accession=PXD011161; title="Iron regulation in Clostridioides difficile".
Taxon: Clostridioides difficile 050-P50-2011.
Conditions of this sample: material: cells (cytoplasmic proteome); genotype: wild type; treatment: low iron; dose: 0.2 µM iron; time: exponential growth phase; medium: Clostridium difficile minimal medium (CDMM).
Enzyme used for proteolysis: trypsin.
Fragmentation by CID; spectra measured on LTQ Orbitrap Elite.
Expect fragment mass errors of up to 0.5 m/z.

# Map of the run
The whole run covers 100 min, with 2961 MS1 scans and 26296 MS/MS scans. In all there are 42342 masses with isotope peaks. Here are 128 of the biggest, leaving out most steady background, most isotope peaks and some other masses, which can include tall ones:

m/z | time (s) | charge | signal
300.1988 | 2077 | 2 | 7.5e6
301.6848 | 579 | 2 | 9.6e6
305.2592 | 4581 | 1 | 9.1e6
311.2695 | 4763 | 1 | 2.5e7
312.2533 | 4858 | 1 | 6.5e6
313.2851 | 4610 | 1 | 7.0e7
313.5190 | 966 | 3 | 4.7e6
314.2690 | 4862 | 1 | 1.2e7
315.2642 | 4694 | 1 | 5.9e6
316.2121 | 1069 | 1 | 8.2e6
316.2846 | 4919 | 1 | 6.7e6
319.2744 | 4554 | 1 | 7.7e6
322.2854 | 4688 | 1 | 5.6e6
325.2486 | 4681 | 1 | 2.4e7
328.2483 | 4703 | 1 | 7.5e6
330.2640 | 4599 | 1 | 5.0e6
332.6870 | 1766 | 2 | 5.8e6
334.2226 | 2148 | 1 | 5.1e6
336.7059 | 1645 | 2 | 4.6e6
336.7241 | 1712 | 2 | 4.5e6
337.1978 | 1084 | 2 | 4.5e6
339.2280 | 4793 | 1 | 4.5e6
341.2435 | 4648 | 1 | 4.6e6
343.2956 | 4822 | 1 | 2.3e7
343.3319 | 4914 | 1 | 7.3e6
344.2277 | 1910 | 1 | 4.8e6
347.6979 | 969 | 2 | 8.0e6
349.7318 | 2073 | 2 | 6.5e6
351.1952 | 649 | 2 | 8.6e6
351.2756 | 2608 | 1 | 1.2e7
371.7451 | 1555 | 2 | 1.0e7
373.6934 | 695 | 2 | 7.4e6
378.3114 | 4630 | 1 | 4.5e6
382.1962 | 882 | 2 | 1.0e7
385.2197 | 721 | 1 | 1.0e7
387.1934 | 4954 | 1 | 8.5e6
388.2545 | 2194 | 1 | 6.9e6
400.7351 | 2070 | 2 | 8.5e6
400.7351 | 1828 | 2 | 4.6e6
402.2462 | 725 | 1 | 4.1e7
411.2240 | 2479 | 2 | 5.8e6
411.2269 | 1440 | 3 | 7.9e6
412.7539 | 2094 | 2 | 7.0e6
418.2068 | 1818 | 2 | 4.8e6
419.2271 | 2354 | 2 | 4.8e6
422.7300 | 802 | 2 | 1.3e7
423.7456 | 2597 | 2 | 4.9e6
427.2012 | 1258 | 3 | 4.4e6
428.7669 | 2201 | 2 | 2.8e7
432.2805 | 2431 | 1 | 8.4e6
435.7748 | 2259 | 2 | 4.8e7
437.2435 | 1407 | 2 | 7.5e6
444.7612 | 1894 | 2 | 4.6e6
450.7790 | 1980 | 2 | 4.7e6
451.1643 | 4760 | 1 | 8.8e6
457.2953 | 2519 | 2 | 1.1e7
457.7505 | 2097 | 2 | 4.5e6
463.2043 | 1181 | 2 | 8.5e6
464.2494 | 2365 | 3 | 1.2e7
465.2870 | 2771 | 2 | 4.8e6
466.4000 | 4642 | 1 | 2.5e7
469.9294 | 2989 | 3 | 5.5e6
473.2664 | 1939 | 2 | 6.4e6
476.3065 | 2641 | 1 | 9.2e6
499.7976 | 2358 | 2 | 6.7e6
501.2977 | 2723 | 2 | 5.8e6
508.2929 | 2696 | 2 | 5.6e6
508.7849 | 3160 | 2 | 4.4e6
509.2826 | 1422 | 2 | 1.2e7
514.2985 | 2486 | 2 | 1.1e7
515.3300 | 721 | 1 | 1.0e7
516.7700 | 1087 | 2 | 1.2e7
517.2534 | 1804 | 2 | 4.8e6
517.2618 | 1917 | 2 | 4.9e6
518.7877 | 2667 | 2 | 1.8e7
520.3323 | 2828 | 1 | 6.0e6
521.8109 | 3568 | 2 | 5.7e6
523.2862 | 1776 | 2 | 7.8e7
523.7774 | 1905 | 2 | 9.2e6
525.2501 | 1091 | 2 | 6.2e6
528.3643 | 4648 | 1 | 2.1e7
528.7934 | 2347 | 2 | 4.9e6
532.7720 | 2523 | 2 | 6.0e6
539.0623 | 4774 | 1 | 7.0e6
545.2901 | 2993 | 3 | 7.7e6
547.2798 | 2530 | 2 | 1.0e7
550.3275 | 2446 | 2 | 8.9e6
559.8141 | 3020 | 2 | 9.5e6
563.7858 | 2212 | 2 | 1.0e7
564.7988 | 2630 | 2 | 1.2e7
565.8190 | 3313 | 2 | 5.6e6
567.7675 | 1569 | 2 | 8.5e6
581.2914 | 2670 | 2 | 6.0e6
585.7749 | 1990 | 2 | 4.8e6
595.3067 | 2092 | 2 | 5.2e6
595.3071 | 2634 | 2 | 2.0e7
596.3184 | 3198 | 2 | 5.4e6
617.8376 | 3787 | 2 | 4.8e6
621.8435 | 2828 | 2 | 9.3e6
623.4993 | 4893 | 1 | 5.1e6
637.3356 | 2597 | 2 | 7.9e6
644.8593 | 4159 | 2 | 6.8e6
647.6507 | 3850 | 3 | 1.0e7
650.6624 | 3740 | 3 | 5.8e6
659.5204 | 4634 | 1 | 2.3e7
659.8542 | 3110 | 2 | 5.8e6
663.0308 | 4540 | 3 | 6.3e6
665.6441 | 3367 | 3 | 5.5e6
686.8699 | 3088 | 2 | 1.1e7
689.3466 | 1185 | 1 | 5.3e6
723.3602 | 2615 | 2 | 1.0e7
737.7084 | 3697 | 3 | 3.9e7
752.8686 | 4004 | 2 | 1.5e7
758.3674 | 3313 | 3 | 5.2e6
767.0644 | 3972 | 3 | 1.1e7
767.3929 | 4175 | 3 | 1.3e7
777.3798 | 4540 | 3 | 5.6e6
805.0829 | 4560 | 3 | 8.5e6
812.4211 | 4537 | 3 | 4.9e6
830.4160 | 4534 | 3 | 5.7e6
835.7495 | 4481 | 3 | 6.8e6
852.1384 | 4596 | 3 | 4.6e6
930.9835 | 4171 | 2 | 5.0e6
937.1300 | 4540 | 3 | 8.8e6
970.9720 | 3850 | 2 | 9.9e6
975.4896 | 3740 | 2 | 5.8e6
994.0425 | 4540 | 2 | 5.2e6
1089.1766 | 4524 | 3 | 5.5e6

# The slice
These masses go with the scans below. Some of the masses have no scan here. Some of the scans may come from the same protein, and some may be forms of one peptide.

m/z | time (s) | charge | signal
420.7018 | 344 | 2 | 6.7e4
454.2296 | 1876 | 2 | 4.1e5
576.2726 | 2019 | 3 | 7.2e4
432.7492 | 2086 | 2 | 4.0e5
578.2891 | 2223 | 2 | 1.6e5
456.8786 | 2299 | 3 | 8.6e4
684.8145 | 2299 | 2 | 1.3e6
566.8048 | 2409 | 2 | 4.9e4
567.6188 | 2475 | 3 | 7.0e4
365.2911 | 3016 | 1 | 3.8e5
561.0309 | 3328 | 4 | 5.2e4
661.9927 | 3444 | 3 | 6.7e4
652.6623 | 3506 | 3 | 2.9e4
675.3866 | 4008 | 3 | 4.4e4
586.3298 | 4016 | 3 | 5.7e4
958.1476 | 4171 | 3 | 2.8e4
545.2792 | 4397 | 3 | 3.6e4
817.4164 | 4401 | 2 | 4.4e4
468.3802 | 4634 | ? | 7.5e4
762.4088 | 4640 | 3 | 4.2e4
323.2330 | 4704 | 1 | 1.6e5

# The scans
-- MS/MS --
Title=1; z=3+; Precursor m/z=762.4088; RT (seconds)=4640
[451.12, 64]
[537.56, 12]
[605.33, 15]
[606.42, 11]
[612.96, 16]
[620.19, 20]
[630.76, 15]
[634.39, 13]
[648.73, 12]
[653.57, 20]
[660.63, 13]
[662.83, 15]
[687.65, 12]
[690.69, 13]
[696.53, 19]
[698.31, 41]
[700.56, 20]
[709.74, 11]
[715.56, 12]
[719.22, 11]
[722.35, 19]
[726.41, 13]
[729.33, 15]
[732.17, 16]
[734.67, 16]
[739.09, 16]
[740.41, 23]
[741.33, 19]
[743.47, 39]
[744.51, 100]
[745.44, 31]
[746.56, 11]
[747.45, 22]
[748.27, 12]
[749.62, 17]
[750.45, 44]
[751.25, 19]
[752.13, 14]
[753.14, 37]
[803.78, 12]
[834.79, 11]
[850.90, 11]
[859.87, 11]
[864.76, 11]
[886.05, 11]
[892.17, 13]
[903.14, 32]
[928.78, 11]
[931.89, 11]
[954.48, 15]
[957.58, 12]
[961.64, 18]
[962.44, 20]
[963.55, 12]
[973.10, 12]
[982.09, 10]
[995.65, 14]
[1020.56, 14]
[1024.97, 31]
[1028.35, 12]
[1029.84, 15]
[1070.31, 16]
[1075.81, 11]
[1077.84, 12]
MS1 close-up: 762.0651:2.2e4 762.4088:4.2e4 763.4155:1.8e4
Peak identities: none made
Suggested sequence: not identified

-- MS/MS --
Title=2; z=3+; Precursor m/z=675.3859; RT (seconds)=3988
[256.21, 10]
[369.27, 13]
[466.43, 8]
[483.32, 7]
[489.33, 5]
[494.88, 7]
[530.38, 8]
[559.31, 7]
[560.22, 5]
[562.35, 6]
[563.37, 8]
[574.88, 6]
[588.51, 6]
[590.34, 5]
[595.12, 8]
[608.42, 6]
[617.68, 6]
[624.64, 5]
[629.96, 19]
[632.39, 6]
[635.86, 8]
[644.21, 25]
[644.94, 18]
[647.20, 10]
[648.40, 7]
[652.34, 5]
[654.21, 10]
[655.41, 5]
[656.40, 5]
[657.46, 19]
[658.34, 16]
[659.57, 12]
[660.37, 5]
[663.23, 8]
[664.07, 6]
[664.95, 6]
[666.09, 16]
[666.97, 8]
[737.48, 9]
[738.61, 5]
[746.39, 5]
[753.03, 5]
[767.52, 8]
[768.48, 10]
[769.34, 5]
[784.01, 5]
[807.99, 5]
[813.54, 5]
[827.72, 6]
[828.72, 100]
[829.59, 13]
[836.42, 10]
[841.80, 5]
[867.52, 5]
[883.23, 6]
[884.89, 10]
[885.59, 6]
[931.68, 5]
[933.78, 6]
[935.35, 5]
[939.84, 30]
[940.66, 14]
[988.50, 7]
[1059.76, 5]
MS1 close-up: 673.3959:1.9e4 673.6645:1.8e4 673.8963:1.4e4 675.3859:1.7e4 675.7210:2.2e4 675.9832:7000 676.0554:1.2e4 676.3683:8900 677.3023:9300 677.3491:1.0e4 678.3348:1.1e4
Peak identities: [(489.33, "y4"), (588.51, "y5"), (931.68, "y8"), (988.50, "y9"), (1059.76, "y10"), (530.38, "y10²⁺"), (595.12, "y11²⁺"), (644.21, "y12²⁺"), (828.72, "y16²⁺"), (884.89, "y17²⁺"), (256.21, "b3"), (369.27, "b4"), (737.48, "b8"), (836.42, "b9"), (483.32, "b10²⁺"), (768.48, "b16²⁺"), (939.84, "b19²⁺"), (466.43, "b5 or y8²⁺"), (738.61, "b8+i")]
Suggested sequence: GVVIPVTAVEAGPM[Oxidation]VVTQIK (0.99)
Source protein: Large ribosomal subunit protein uL3 (rplC, Q18CG0)

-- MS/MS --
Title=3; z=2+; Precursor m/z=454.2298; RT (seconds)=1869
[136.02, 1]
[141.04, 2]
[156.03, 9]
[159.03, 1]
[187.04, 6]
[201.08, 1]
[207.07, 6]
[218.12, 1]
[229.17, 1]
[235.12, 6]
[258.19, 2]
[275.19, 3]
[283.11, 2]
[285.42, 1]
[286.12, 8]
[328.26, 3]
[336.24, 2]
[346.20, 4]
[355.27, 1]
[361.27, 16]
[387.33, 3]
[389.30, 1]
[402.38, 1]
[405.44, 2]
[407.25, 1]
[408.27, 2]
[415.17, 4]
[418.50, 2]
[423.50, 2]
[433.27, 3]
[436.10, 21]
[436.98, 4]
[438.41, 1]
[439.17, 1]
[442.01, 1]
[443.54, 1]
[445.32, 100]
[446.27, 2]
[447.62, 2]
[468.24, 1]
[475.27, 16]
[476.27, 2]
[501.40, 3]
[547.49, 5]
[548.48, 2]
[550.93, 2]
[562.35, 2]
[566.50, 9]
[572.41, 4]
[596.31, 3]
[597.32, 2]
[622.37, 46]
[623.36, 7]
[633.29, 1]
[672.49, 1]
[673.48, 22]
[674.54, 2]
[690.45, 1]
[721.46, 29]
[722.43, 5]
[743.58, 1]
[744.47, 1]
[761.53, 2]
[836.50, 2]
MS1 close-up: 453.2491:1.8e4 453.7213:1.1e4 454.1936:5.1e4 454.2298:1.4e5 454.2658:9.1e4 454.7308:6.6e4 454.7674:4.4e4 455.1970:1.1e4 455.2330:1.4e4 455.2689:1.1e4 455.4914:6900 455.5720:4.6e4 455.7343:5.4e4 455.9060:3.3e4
Peak identities: [(275.19, "y3"), (346.20, "y4"), (475.27, "y5"), (622.37, "y6"), (721.46, "y7"), (361.27, "y7²⁺"), (187.04, "b2"), (286.12, "b3"), (433.27, "b4"), (562.35, "b5"), (328.26, "y4-H2O"), (415.17, "b4-H2O"), (445.32, "parent-H2O²⁺"), (476.27, "y5+i"), (623.36, "y6+i"), (722.43, "y7+i")]
Suggested sequence: ADVFEAGAK (0.99)
Source protein: Large ribosomal subunit protein uL3 (rplC, Q18CG0)

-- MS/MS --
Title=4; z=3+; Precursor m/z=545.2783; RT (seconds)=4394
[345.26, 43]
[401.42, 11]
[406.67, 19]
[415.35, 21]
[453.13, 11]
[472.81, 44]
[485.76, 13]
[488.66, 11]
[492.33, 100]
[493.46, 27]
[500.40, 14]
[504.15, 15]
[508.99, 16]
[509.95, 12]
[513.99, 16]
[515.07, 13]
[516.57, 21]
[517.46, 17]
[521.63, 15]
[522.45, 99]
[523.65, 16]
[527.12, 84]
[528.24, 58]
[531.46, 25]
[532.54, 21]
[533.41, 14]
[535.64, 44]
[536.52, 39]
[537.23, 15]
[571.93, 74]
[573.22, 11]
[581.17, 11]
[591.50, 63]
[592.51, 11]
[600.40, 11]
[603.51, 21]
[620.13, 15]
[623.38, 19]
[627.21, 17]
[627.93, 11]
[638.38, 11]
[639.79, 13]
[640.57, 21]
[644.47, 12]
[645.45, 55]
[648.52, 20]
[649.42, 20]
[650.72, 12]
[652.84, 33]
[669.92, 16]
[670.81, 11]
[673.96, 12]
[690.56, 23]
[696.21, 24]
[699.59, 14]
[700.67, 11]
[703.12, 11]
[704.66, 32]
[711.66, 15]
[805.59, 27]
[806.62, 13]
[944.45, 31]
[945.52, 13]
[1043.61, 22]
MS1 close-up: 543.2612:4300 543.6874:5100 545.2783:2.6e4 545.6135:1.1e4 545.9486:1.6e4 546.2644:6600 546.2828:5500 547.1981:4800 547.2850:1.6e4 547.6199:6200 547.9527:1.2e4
Peak identities: [(345.26, "y3"), (492.33, "y4"), (591.50, "y5"), (690.56, "y6"), (805.59, "y7"), (516.57, "y9²⁺"), (415.35, "b7²⁺"), (944.45, "b8"), (472.81, "b8²⁺"), (1043.61, "b9"), (522.45, "b9²⁺"), (571.93, "b10²⁺"), (645.45, "b11²⁺"), (673.96, "b12²⁺"), (493.46, "y4+i"), (592.51, "y5+i"), (806.62, "y7+i"), (945.52, "b8+i")]
Suggested sequence: LM[Oxidation]VENPEDVVFGLR (0.99)
Source protein: Ion-translocating oxidoreductase complex subunit C (rnfC, A0AAX3GW31)

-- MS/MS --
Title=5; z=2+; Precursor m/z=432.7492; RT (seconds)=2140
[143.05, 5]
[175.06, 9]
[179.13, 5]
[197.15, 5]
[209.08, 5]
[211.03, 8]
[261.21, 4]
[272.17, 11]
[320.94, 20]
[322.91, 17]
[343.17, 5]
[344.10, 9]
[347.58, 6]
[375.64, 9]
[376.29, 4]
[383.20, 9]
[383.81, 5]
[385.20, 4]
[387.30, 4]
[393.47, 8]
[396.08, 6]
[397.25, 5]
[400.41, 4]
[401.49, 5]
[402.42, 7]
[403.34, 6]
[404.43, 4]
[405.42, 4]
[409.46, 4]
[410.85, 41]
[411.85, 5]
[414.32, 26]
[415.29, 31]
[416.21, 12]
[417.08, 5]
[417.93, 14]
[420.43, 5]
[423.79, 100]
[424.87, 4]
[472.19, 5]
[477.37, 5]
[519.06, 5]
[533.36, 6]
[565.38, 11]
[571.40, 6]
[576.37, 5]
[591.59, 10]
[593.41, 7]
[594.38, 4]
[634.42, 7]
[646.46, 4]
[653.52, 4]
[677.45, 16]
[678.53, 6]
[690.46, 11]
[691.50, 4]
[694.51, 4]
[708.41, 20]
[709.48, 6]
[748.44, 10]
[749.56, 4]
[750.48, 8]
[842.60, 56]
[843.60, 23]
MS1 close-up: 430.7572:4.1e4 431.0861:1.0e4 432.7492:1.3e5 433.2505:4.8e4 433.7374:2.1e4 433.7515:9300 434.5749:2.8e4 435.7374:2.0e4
Peak identities: none made
Suggested sequence: no confident match

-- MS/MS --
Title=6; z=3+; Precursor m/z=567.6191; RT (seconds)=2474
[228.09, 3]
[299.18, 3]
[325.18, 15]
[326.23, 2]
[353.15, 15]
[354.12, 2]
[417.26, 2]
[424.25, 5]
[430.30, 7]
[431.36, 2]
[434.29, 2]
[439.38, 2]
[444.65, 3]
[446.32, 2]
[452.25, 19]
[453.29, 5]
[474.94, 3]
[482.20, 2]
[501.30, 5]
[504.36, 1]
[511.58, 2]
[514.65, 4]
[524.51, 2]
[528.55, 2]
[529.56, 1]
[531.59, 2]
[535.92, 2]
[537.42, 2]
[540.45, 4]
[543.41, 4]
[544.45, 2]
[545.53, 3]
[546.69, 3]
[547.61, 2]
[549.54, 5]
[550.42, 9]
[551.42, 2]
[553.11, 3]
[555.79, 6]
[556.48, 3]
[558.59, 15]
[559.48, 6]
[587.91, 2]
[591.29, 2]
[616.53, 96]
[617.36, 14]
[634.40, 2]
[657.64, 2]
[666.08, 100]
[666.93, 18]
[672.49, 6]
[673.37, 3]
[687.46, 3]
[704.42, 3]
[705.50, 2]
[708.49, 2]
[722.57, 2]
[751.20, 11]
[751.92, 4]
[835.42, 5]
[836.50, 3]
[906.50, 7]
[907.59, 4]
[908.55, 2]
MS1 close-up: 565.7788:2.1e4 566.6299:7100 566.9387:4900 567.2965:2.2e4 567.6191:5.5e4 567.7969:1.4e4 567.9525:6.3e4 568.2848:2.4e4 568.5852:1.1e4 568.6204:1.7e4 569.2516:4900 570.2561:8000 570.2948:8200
Peak identities: [(587.91, "y11²⁺"), (616.53, "y12²⁺"), (666.08, "y13²⁺"), (751.20, "y15²⁺"), (430.30, "b10²⁺"), (353.15, "b4-H2O"), (452.25, "b5-H2O"), (354.12, "b4-H2O+i"), (453.29, "b5-H2O+i")]
Suggested sequence: EAGIVGM[Oxidation]GGATFPNHVK (0.90)
Source protein: Ion-translocating oxidoreductase complex subunit C (rnfC, A0AAX3GW31)

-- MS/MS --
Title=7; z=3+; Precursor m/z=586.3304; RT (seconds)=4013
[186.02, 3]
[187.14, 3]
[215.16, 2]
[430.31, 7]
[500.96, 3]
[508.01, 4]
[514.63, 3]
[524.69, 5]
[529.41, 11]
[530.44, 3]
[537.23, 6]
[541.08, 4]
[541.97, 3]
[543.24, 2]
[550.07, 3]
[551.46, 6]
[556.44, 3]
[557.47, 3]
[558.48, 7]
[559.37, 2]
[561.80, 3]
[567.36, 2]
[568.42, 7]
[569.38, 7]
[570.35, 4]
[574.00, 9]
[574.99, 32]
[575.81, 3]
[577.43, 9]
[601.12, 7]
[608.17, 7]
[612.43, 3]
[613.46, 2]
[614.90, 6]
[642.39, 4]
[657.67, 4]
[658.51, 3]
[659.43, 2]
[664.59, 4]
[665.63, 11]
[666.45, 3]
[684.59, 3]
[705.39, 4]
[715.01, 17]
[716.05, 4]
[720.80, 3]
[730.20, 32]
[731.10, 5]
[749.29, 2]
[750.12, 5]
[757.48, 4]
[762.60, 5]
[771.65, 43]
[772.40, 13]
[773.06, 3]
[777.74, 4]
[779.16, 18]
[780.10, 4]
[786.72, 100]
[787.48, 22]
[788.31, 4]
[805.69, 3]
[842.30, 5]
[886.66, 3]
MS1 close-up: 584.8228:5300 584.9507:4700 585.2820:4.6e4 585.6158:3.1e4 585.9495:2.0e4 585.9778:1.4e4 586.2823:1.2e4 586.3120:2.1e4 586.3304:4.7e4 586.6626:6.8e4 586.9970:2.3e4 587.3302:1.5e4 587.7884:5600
Peak identities: [(430.31, "y4"), (529.41, "y5"), (642.39, "y6"), (757.48, "y7"), (886.66, "y8"), (665.63, "y12²⁺"), (730.20, "y13²⁺"), (786.72, "y14²⁺"), (186.02, "b2"), (543.24, "b5"), (530.44, "y5+i")]
Suggested sequence: GQLEDLSKEDIVGIIK (0.99)
Source protein: Ion-translocating oxidoreductase complex subunit C (rnfC, A0AAX3GW31)

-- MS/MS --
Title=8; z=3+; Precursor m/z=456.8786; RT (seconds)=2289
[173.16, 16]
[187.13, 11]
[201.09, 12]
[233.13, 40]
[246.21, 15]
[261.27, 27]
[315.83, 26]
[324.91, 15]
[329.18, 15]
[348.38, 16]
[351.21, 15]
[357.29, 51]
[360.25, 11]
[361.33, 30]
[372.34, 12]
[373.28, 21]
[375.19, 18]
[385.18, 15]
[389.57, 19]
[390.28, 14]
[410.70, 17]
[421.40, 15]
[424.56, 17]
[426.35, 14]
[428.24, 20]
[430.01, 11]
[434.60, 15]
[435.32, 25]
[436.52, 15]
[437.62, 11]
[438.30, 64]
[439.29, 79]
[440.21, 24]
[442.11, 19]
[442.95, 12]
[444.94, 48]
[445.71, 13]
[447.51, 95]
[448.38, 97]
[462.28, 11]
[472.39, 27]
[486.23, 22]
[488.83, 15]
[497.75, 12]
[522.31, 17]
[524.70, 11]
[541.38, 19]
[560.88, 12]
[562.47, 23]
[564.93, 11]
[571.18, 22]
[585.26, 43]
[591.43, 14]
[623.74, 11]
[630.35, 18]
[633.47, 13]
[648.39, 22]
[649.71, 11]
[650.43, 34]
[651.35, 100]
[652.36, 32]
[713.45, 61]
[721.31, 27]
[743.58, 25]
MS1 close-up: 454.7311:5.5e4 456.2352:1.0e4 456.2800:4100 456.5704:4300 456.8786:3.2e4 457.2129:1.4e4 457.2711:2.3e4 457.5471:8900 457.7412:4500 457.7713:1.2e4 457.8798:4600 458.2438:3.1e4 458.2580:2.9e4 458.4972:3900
Peak identities: [(246.21, "y2"), (591.43, "y5"), (648.39, "y6"), (324.91, "y6²⁺"), (360.25, "y7²⁺"), (650.43, "b6"), (721.31, "b7"), (361.33, "b7²⁺"), (428.24, "b4-H2O"), (357.29, "b3-H2O or y3-H2O"), (375.19, "y3 or b3"), (462.28, "y4 or y9²⁺"), (497.75, "b10²⁺ or y10²⁺"), (562.47, "b11²⁺ or y11-H2O²⁺")]
Suggested sequence: NLM[Oxidation]AGFAGESEAR (0.99)
Source protein: Rubrerythrin (rbr, Q18A24)

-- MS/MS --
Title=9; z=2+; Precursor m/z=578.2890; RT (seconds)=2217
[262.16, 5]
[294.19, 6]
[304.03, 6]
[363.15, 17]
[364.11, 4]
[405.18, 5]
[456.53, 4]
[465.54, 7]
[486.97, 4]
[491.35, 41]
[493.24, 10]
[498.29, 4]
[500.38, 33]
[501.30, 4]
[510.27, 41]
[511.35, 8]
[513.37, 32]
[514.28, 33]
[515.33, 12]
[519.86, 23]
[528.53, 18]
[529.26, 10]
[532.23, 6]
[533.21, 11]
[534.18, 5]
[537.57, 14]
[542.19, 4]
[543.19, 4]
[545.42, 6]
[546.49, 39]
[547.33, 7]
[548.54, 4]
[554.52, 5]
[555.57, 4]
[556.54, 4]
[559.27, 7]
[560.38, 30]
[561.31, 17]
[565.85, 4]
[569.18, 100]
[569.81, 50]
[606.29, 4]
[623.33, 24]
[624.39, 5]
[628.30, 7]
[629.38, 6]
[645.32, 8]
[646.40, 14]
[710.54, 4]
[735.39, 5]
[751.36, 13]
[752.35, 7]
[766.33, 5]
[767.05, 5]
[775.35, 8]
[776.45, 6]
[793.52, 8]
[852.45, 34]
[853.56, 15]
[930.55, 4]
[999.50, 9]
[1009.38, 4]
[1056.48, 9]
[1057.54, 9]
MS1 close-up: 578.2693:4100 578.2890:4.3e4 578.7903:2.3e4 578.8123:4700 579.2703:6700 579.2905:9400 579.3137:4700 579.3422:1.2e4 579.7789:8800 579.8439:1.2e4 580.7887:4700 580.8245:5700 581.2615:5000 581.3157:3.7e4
Peak identities: [(262.16, "y2"), (363.15, "y3"), (510.27, "y4"), (623.33, "y5"), (751.36, "y6"), (852.45, "y7"), (999.50, "y8"), (500.38, "y8²⁺"), (1056.48, "y9"), (304.03, "b3"), (405.18, "b4"), (533.21, "b5"), (646.40, "b6"), (793.52, "b7"), (1009.38, "b9"), (493.24, "y4-NH3"), (606.29, "y5-NH3"), (491.35, "y8-H2O²⁺"), (519.86, "y9-H2O²⁺"), (628.30, "b6-H2O"), (775.35, "b7-H2O"), (569.18, "parent-H2O²⁺"), (364.11, "y3+i"), (511.35, "y4+i"), (534.18, "b5+i"), (624.39, "y5+i"), (752.35, "y6+i"), (853.56, "y7+i")]
Suggested sequence: VGM[Oxidation]TQIFTDK (0.99)
Source protein: Large ribosomal subunit protein uL3 (rplC, Q18CG0)

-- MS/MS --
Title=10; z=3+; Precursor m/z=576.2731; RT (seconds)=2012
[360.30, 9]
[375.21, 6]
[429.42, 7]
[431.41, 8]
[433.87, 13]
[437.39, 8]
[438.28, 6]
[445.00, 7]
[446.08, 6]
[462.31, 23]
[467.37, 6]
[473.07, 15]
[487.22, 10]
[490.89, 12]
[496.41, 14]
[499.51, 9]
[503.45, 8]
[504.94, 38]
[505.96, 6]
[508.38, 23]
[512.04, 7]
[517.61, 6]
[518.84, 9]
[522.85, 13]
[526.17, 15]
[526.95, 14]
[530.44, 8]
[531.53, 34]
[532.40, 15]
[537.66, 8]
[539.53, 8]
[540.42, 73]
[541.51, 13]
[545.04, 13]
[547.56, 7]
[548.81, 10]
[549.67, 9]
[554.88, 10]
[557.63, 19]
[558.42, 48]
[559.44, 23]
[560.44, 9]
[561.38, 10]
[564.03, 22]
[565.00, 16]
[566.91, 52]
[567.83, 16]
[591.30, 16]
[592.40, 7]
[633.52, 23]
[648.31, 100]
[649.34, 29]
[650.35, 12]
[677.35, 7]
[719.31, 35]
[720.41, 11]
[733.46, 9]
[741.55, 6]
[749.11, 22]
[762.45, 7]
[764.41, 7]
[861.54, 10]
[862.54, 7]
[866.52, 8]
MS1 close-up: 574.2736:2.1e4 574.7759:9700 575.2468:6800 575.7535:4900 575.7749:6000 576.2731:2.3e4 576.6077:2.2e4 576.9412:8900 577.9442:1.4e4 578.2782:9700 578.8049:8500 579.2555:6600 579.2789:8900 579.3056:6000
Against scan 8, this peptide measures about 358.18 Da heavier. The peaks in common include scan 8's y5, y6 and y7²⁺. Shifted by that mass, divided by the ion's charge: scan 8's b7²⁺ to 540.42 (b10²⁺ here).
Peak identities: [(375.21, "y3"), (591.30, "y5"), (648.31, "y6"), (719.31, "y7"), (360.30, "y7²⁺"), (433.87, "y8²⁺"), (749.11, "y14²⁺"), (733.46, "b6"), (431.41, "b8²⁺"), (504.94, "b9²⁺"), (540.42, "b10²⁺"), (633.52, "b12²⁺"), (741.55, "b14²⁺"), (462.31, "y4 or y9²⁺"), (592.40, "y5+i"), (649.34, "y6+i"), (720.41, "y7+i")]
Suggested sequence: TEKNLM[Oxidation]AGFAGESEAR (0.99)
Source protein: Rubrerythrin (rbr, Q18A24)

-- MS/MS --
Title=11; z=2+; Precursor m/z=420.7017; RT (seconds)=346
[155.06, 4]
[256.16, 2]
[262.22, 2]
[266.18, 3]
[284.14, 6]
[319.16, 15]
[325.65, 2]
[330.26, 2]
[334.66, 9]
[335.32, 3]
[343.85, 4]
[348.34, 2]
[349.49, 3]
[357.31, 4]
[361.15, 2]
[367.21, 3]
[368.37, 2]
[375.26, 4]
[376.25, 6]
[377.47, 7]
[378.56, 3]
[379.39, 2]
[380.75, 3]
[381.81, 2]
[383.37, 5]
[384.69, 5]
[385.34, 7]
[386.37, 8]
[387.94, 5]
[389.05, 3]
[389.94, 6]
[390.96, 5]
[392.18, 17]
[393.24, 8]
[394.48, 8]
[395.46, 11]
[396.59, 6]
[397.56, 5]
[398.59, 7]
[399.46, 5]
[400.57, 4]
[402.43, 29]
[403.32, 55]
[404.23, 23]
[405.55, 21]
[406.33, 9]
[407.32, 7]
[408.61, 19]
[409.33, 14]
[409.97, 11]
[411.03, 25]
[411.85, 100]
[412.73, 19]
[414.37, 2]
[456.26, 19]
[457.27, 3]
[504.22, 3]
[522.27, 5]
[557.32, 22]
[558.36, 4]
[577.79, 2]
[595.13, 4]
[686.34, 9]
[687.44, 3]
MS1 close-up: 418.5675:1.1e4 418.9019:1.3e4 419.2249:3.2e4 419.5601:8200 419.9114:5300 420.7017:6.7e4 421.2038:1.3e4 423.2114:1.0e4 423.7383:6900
Peak identities: [(262.22, "y2"), (319.16, "y3"), (456.26, "y4"), (557.32, "y5"), (686.34, "y6"), (392.18, "y7²⁺"), (155.06, "b2"), (284.14, "b3"), (385.34, "b4"), (522.27, "b5"), (334.66, "y6-H2O²⁺"), (266.18, "b3-H2O"), (367.21, "b4-H2O"), (504.22, "b5-H2O"), (256.16, "a3"), (411.85, "parent-H2O²⁺"), (457.27, "y4+i"), (558.36, "y5+i"), (687.44, "y6+i")]
Suggested sequence: GPETHGSR (0.99)
Source protein: Large ribosomal subunit protein uL3 (rplC, Q18CG0)

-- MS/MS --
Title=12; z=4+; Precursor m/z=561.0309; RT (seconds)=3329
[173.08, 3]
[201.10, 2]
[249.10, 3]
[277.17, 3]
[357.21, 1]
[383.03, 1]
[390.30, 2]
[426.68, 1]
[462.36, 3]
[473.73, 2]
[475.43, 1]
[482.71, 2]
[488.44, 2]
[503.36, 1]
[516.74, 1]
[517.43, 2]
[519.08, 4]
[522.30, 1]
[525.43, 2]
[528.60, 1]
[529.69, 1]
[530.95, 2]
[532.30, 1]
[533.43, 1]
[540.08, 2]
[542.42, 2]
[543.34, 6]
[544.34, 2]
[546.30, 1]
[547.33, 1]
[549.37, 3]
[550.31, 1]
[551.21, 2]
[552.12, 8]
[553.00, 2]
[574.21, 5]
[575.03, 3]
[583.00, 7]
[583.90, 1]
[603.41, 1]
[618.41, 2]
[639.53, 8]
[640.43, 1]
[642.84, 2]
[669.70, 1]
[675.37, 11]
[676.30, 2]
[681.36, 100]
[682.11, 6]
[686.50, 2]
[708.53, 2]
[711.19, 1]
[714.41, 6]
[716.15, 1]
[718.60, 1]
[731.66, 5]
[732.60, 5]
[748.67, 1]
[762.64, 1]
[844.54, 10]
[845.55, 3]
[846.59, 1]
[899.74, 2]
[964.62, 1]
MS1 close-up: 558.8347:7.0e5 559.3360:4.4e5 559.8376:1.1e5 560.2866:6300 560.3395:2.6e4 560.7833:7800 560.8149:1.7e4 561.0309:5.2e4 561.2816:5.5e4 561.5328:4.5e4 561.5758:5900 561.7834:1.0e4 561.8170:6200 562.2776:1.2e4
Peak identities: [(462.36, "y8²⁺"), (583.00, "y10²⁺"), (639.53, "y11²⁺"), (488.44, "y13³⁺"), (642.84, "y17³⁺"), (681.36, "y18³⁺"), (173.08, "a2")]
Suggested sequence: TVDKDGYNAIQIGFEDAKEK (0.99)
Source protein: Large ribosomal subunit protein uL3 (rplC, Q18CG0)

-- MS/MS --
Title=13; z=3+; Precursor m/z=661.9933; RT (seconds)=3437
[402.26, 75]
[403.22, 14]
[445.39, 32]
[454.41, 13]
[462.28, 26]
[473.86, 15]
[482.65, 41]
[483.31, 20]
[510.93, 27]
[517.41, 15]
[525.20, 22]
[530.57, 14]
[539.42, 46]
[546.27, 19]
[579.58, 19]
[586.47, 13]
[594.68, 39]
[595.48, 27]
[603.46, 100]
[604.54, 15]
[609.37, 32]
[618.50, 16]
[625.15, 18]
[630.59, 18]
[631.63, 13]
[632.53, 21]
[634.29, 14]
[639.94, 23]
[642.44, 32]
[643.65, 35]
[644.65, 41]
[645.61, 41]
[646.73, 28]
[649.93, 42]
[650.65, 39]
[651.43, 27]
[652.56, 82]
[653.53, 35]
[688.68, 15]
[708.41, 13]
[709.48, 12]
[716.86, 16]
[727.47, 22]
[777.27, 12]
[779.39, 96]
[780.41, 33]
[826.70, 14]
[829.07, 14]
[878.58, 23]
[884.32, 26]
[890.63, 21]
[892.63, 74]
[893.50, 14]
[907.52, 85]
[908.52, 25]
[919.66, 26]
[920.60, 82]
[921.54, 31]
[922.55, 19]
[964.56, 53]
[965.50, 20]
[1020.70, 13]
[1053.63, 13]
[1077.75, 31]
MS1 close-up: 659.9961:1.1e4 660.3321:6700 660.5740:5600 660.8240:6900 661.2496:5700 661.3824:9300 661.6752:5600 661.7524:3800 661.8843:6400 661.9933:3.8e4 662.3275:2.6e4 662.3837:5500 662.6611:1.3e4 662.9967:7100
Peak identities: [(462.28, "y4"), (609.37, "y5"), (907.52, "y8"), (454.41, "y8²⁺"), (1020.70, "y9"), (510.93, "y9²⁺"), (546.27, "y10²⁺"), (892.63, "y16²⁺"), (964.56, "b9"), (482.65, "b9²⁺"), (539.42, "b10²⁺"), (688.68, "b13²⁺"), (826.70, "b15²⁺"), (919.66, "b17²⁺"), (473.86, "b9-H2O²⁺"), (603.46, "b11²⁺ or y11²⁺"), (779.39, "b7 or y7"), (908.52, "y8+i"), (965.50, "b9+i")]
Suggested sequence: TVDKDGYNAIQIGFEDAK (0.99)
Source protein: Large ribosomal subunit protein uL3 (rplC, Q18CG0)

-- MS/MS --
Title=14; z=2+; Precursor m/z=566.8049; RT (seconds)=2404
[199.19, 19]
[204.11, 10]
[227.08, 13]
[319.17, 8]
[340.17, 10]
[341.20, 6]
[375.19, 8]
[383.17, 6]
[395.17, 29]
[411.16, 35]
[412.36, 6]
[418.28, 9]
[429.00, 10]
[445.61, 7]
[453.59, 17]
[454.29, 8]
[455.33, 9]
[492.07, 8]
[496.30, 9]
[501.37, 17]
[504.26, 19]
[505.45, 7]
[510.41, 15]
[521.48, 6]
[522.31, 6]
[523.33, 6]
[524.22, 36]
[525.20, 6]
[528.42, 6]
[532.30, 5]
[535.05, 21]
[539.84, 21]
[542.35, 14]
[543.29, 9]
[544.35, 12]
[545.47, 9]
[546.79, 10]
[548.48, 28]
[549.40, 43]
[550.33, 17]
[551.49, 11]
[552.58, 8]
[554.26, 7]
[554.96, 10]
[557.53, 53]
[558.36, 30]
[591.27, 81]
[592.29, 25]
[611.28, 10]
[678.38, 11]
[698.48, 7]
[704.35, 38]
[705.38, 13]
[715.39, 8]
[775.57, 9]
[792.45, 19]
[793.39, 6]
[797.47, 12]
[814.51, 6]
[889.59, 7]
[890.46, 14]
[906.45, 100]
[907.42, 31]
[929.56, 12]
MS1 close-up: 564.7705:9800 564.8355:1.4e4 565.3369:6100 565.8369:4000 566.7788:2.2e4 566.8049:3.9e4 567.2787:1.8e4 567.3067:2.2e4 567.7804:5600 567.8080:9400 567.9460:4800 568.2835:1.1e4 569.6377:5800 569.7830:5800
Peak identities: [(204.11, "y2"), (319.17, "y3"), (418.28, "y4"), (678.38, "y6"), (792.45, "y7"), (906.45, "y8"), (510.41, "y9²⁺"), (227.08, "b2"), (455.33, "b4"), (715.39, "b6"), (814.51, "b7"), (929.56, "b8"), (698.48, "b6-NH3"), (797.47, "b7-NH3"), (199.19, "a2"), (557.53, "parent-H2O²⁺"), (793.39, "y7+i"), (907.42, "y8+i")]
Suggested sequence: LINNLM[Oxidation]VDGK (0.99)
Source protein: Small ribosomal subunit protein uS7 (rpsG, Q18CF5)

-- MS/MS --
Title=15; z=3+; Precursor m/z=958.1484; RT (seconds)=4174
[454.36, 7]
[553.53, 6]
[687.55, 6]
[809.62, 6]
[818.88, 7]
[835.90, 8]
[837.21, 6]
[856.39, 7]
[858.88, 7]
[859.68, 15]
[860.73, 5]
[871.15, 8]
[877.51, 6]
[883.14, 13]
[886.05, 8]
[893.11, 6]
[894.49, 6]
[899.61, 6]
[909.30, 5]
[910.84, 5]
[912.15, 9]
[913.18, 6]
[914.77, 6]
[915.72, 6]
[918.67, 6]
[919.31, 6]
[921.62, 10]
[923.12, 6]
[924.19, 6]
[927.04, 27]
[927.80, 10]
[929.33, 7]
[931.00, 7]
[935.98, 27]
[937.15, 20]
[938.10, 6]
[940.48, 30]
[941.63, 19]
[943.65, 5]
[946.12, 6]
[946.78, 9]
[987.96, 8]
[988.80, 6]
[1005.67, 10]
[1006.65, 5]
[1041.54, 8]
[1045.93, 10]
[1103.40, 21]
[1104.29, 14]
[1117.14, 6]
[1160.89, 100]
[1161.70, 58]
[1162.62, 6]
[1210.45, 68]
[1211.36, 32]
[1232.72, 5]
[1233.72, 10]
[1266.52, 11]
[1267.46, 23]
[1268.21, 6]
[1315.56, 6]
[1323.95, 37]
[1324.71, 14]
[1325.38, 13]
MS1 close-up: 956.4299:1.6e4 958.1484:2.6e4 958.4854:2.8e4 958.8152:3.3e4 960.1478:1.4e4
Peak identities: [(687.55, "y12²⁺"), (809.62, "y14²⁺"), (931.00, "y16²⁺"), (987.96, "y17²⁺"), (1045.93, "y18²⁺"), (1103.40, "y19²⁺"), (1160.89, "y20²⁺"), (1210.45, "y21²⁺"), (1266.52, "y22²⁺"), (1323.95, "y23²⁺"), (883.14, "y23³⁺"), (454.36, "b4"), (553.53, "b5"), (871.15, "b15²⁺")]
Suggested sequence: IINLVDDDNNEEDIKISEEDIVISK (0.99)
Source protein: Gas vesicle protein (BN1095_10007, A0A031WGB5)

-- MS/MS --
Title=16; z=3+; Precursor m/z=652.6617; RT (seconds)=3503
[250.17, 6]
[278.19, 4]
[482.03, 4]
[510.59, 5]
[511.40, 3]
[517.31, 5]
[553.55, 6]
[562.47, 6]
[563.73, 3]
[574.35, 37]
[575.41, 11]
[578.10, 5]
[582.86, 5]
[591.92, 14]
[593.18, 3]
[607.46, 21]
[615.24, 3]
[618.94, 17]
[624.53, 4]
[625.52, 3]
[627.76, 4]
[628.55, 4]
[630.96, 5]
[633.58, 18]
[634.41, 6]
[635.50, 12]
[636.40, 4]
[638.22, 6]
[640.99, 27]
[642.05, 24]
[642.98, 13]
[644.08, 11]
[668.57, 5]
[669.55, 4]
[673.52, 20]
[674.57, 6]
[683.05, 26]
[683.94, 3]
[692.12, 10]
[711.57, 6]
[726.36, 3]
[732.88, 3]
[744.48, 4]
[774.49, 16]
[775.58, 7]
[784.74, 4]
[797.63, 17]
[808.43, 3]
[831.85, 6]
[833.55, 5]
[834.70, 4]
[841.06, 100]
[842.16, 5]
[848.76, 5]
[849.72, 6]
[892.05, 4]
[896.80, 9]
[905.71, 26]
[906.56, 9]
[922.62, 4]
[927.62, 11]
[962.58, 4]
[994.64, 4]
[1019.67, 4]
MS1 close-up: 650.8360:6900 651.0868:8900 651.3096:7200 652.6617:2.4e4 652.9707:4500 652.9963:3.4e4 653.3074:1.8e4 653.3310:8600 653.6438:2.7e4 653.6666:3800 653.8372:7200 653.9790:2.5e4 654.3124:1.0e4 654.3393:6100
Peak identities: [(517.31, "y4"), (574.35, "y5"), (673.52, "y6"), (774.49, "y7"), (994.64, "y9"), (562.47, "y10²⁺"), (833.55, "b7"), (962.58, "b8"), (1019.67, "b9"), (591.92, "b10²⁺"), (692.12, "b12²⁺"), (905.71, "b16²⁺"), (633.58, "b11-H2O²⁺"), (683.05, "b12-H2O²⁺"), (575.41, "y5+i"), (674.57, "y6+i"), (775.58, "y7+i")]
Suggested sequence: EFRVDSVEGYTVGQEIK (0.99)
Source protein: Large ribosomal subunit protein uL3 (rplC, Q18CG0)

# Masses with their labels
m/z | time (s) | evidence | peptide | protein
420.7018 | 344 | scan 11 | GPETHGSR | rplC
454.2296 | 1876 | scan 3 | ADVFEAGAK | rplC
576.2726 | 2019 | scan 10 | TEKNLM[Oxidation]AGFAGESEAR | rbr
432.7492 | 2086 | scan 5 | unknown | -
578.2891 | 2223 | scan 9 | VGM[Oxidation]TQIFTDK | rplC
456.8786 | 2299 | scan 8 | NLM[Oxidation]AGFAGESEAR | rbr
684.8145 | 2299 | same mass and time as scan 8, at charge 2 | NLM[Oxidation]AGFAGESEAR | rbr
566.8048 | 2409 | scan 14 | LINNLM[Oxidation]VDGK | rpsG
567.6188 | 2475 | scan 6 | EAGIVGM[Oxidation]GGATFPNHVK | rnfC
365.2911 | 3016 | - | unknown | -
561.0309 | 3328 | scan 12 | TVDKDGYNAIQIGFEDAKEK | rplC
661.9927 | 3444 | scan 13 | TVDKDGYNAIQIGFEDAK | rplC
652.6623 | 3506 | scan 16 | EFRVDSVEGYTVGQEIK | rplC
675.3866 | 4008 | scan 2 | GVVIPVTAVEAGPM[Oxidation]VVTQIK | rplC
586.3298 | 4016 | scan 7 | GQLEDLSKEDIVGIIK | rnfC
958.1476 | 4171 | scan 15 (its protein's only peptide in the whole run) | IINLVDDDNNEEDIKISEEDIVISK | Gas vesicle protein (A0A031WGB5) (rests on one peptide)
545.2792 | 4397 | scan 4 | LM[Oxidation]VENPEDVVFGLR | rnfC
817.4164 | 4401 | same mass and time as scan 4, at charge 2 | LM[Oxidation]VENPEDVVFGLR | rnfC
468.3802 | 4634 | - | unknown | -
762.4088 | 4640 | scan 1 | unknown | -
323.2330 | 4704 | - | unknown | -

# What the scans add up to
- Scans 2, 3, 9, 11, 12, 13 and 16: 7 peptides of Large ribosomal subunit protein uL3 (rplC, Q18CG0). These scans cover residues 9-58, 80-105 and 129-136 of its 209 residues.
- Scans 4, 6 and 7: 3 peptides of Ion-translocating oxidoreductase complex subunit C (rnfC, A0AAX3GW31). These scans cover residues 114-146 and 175-188 of its 445 residues.
- Scans 8 and 10: 2 peptides of Rubrerythrin (rbr, Q18A24). These scans cover residues 8-23 of its 178 residues.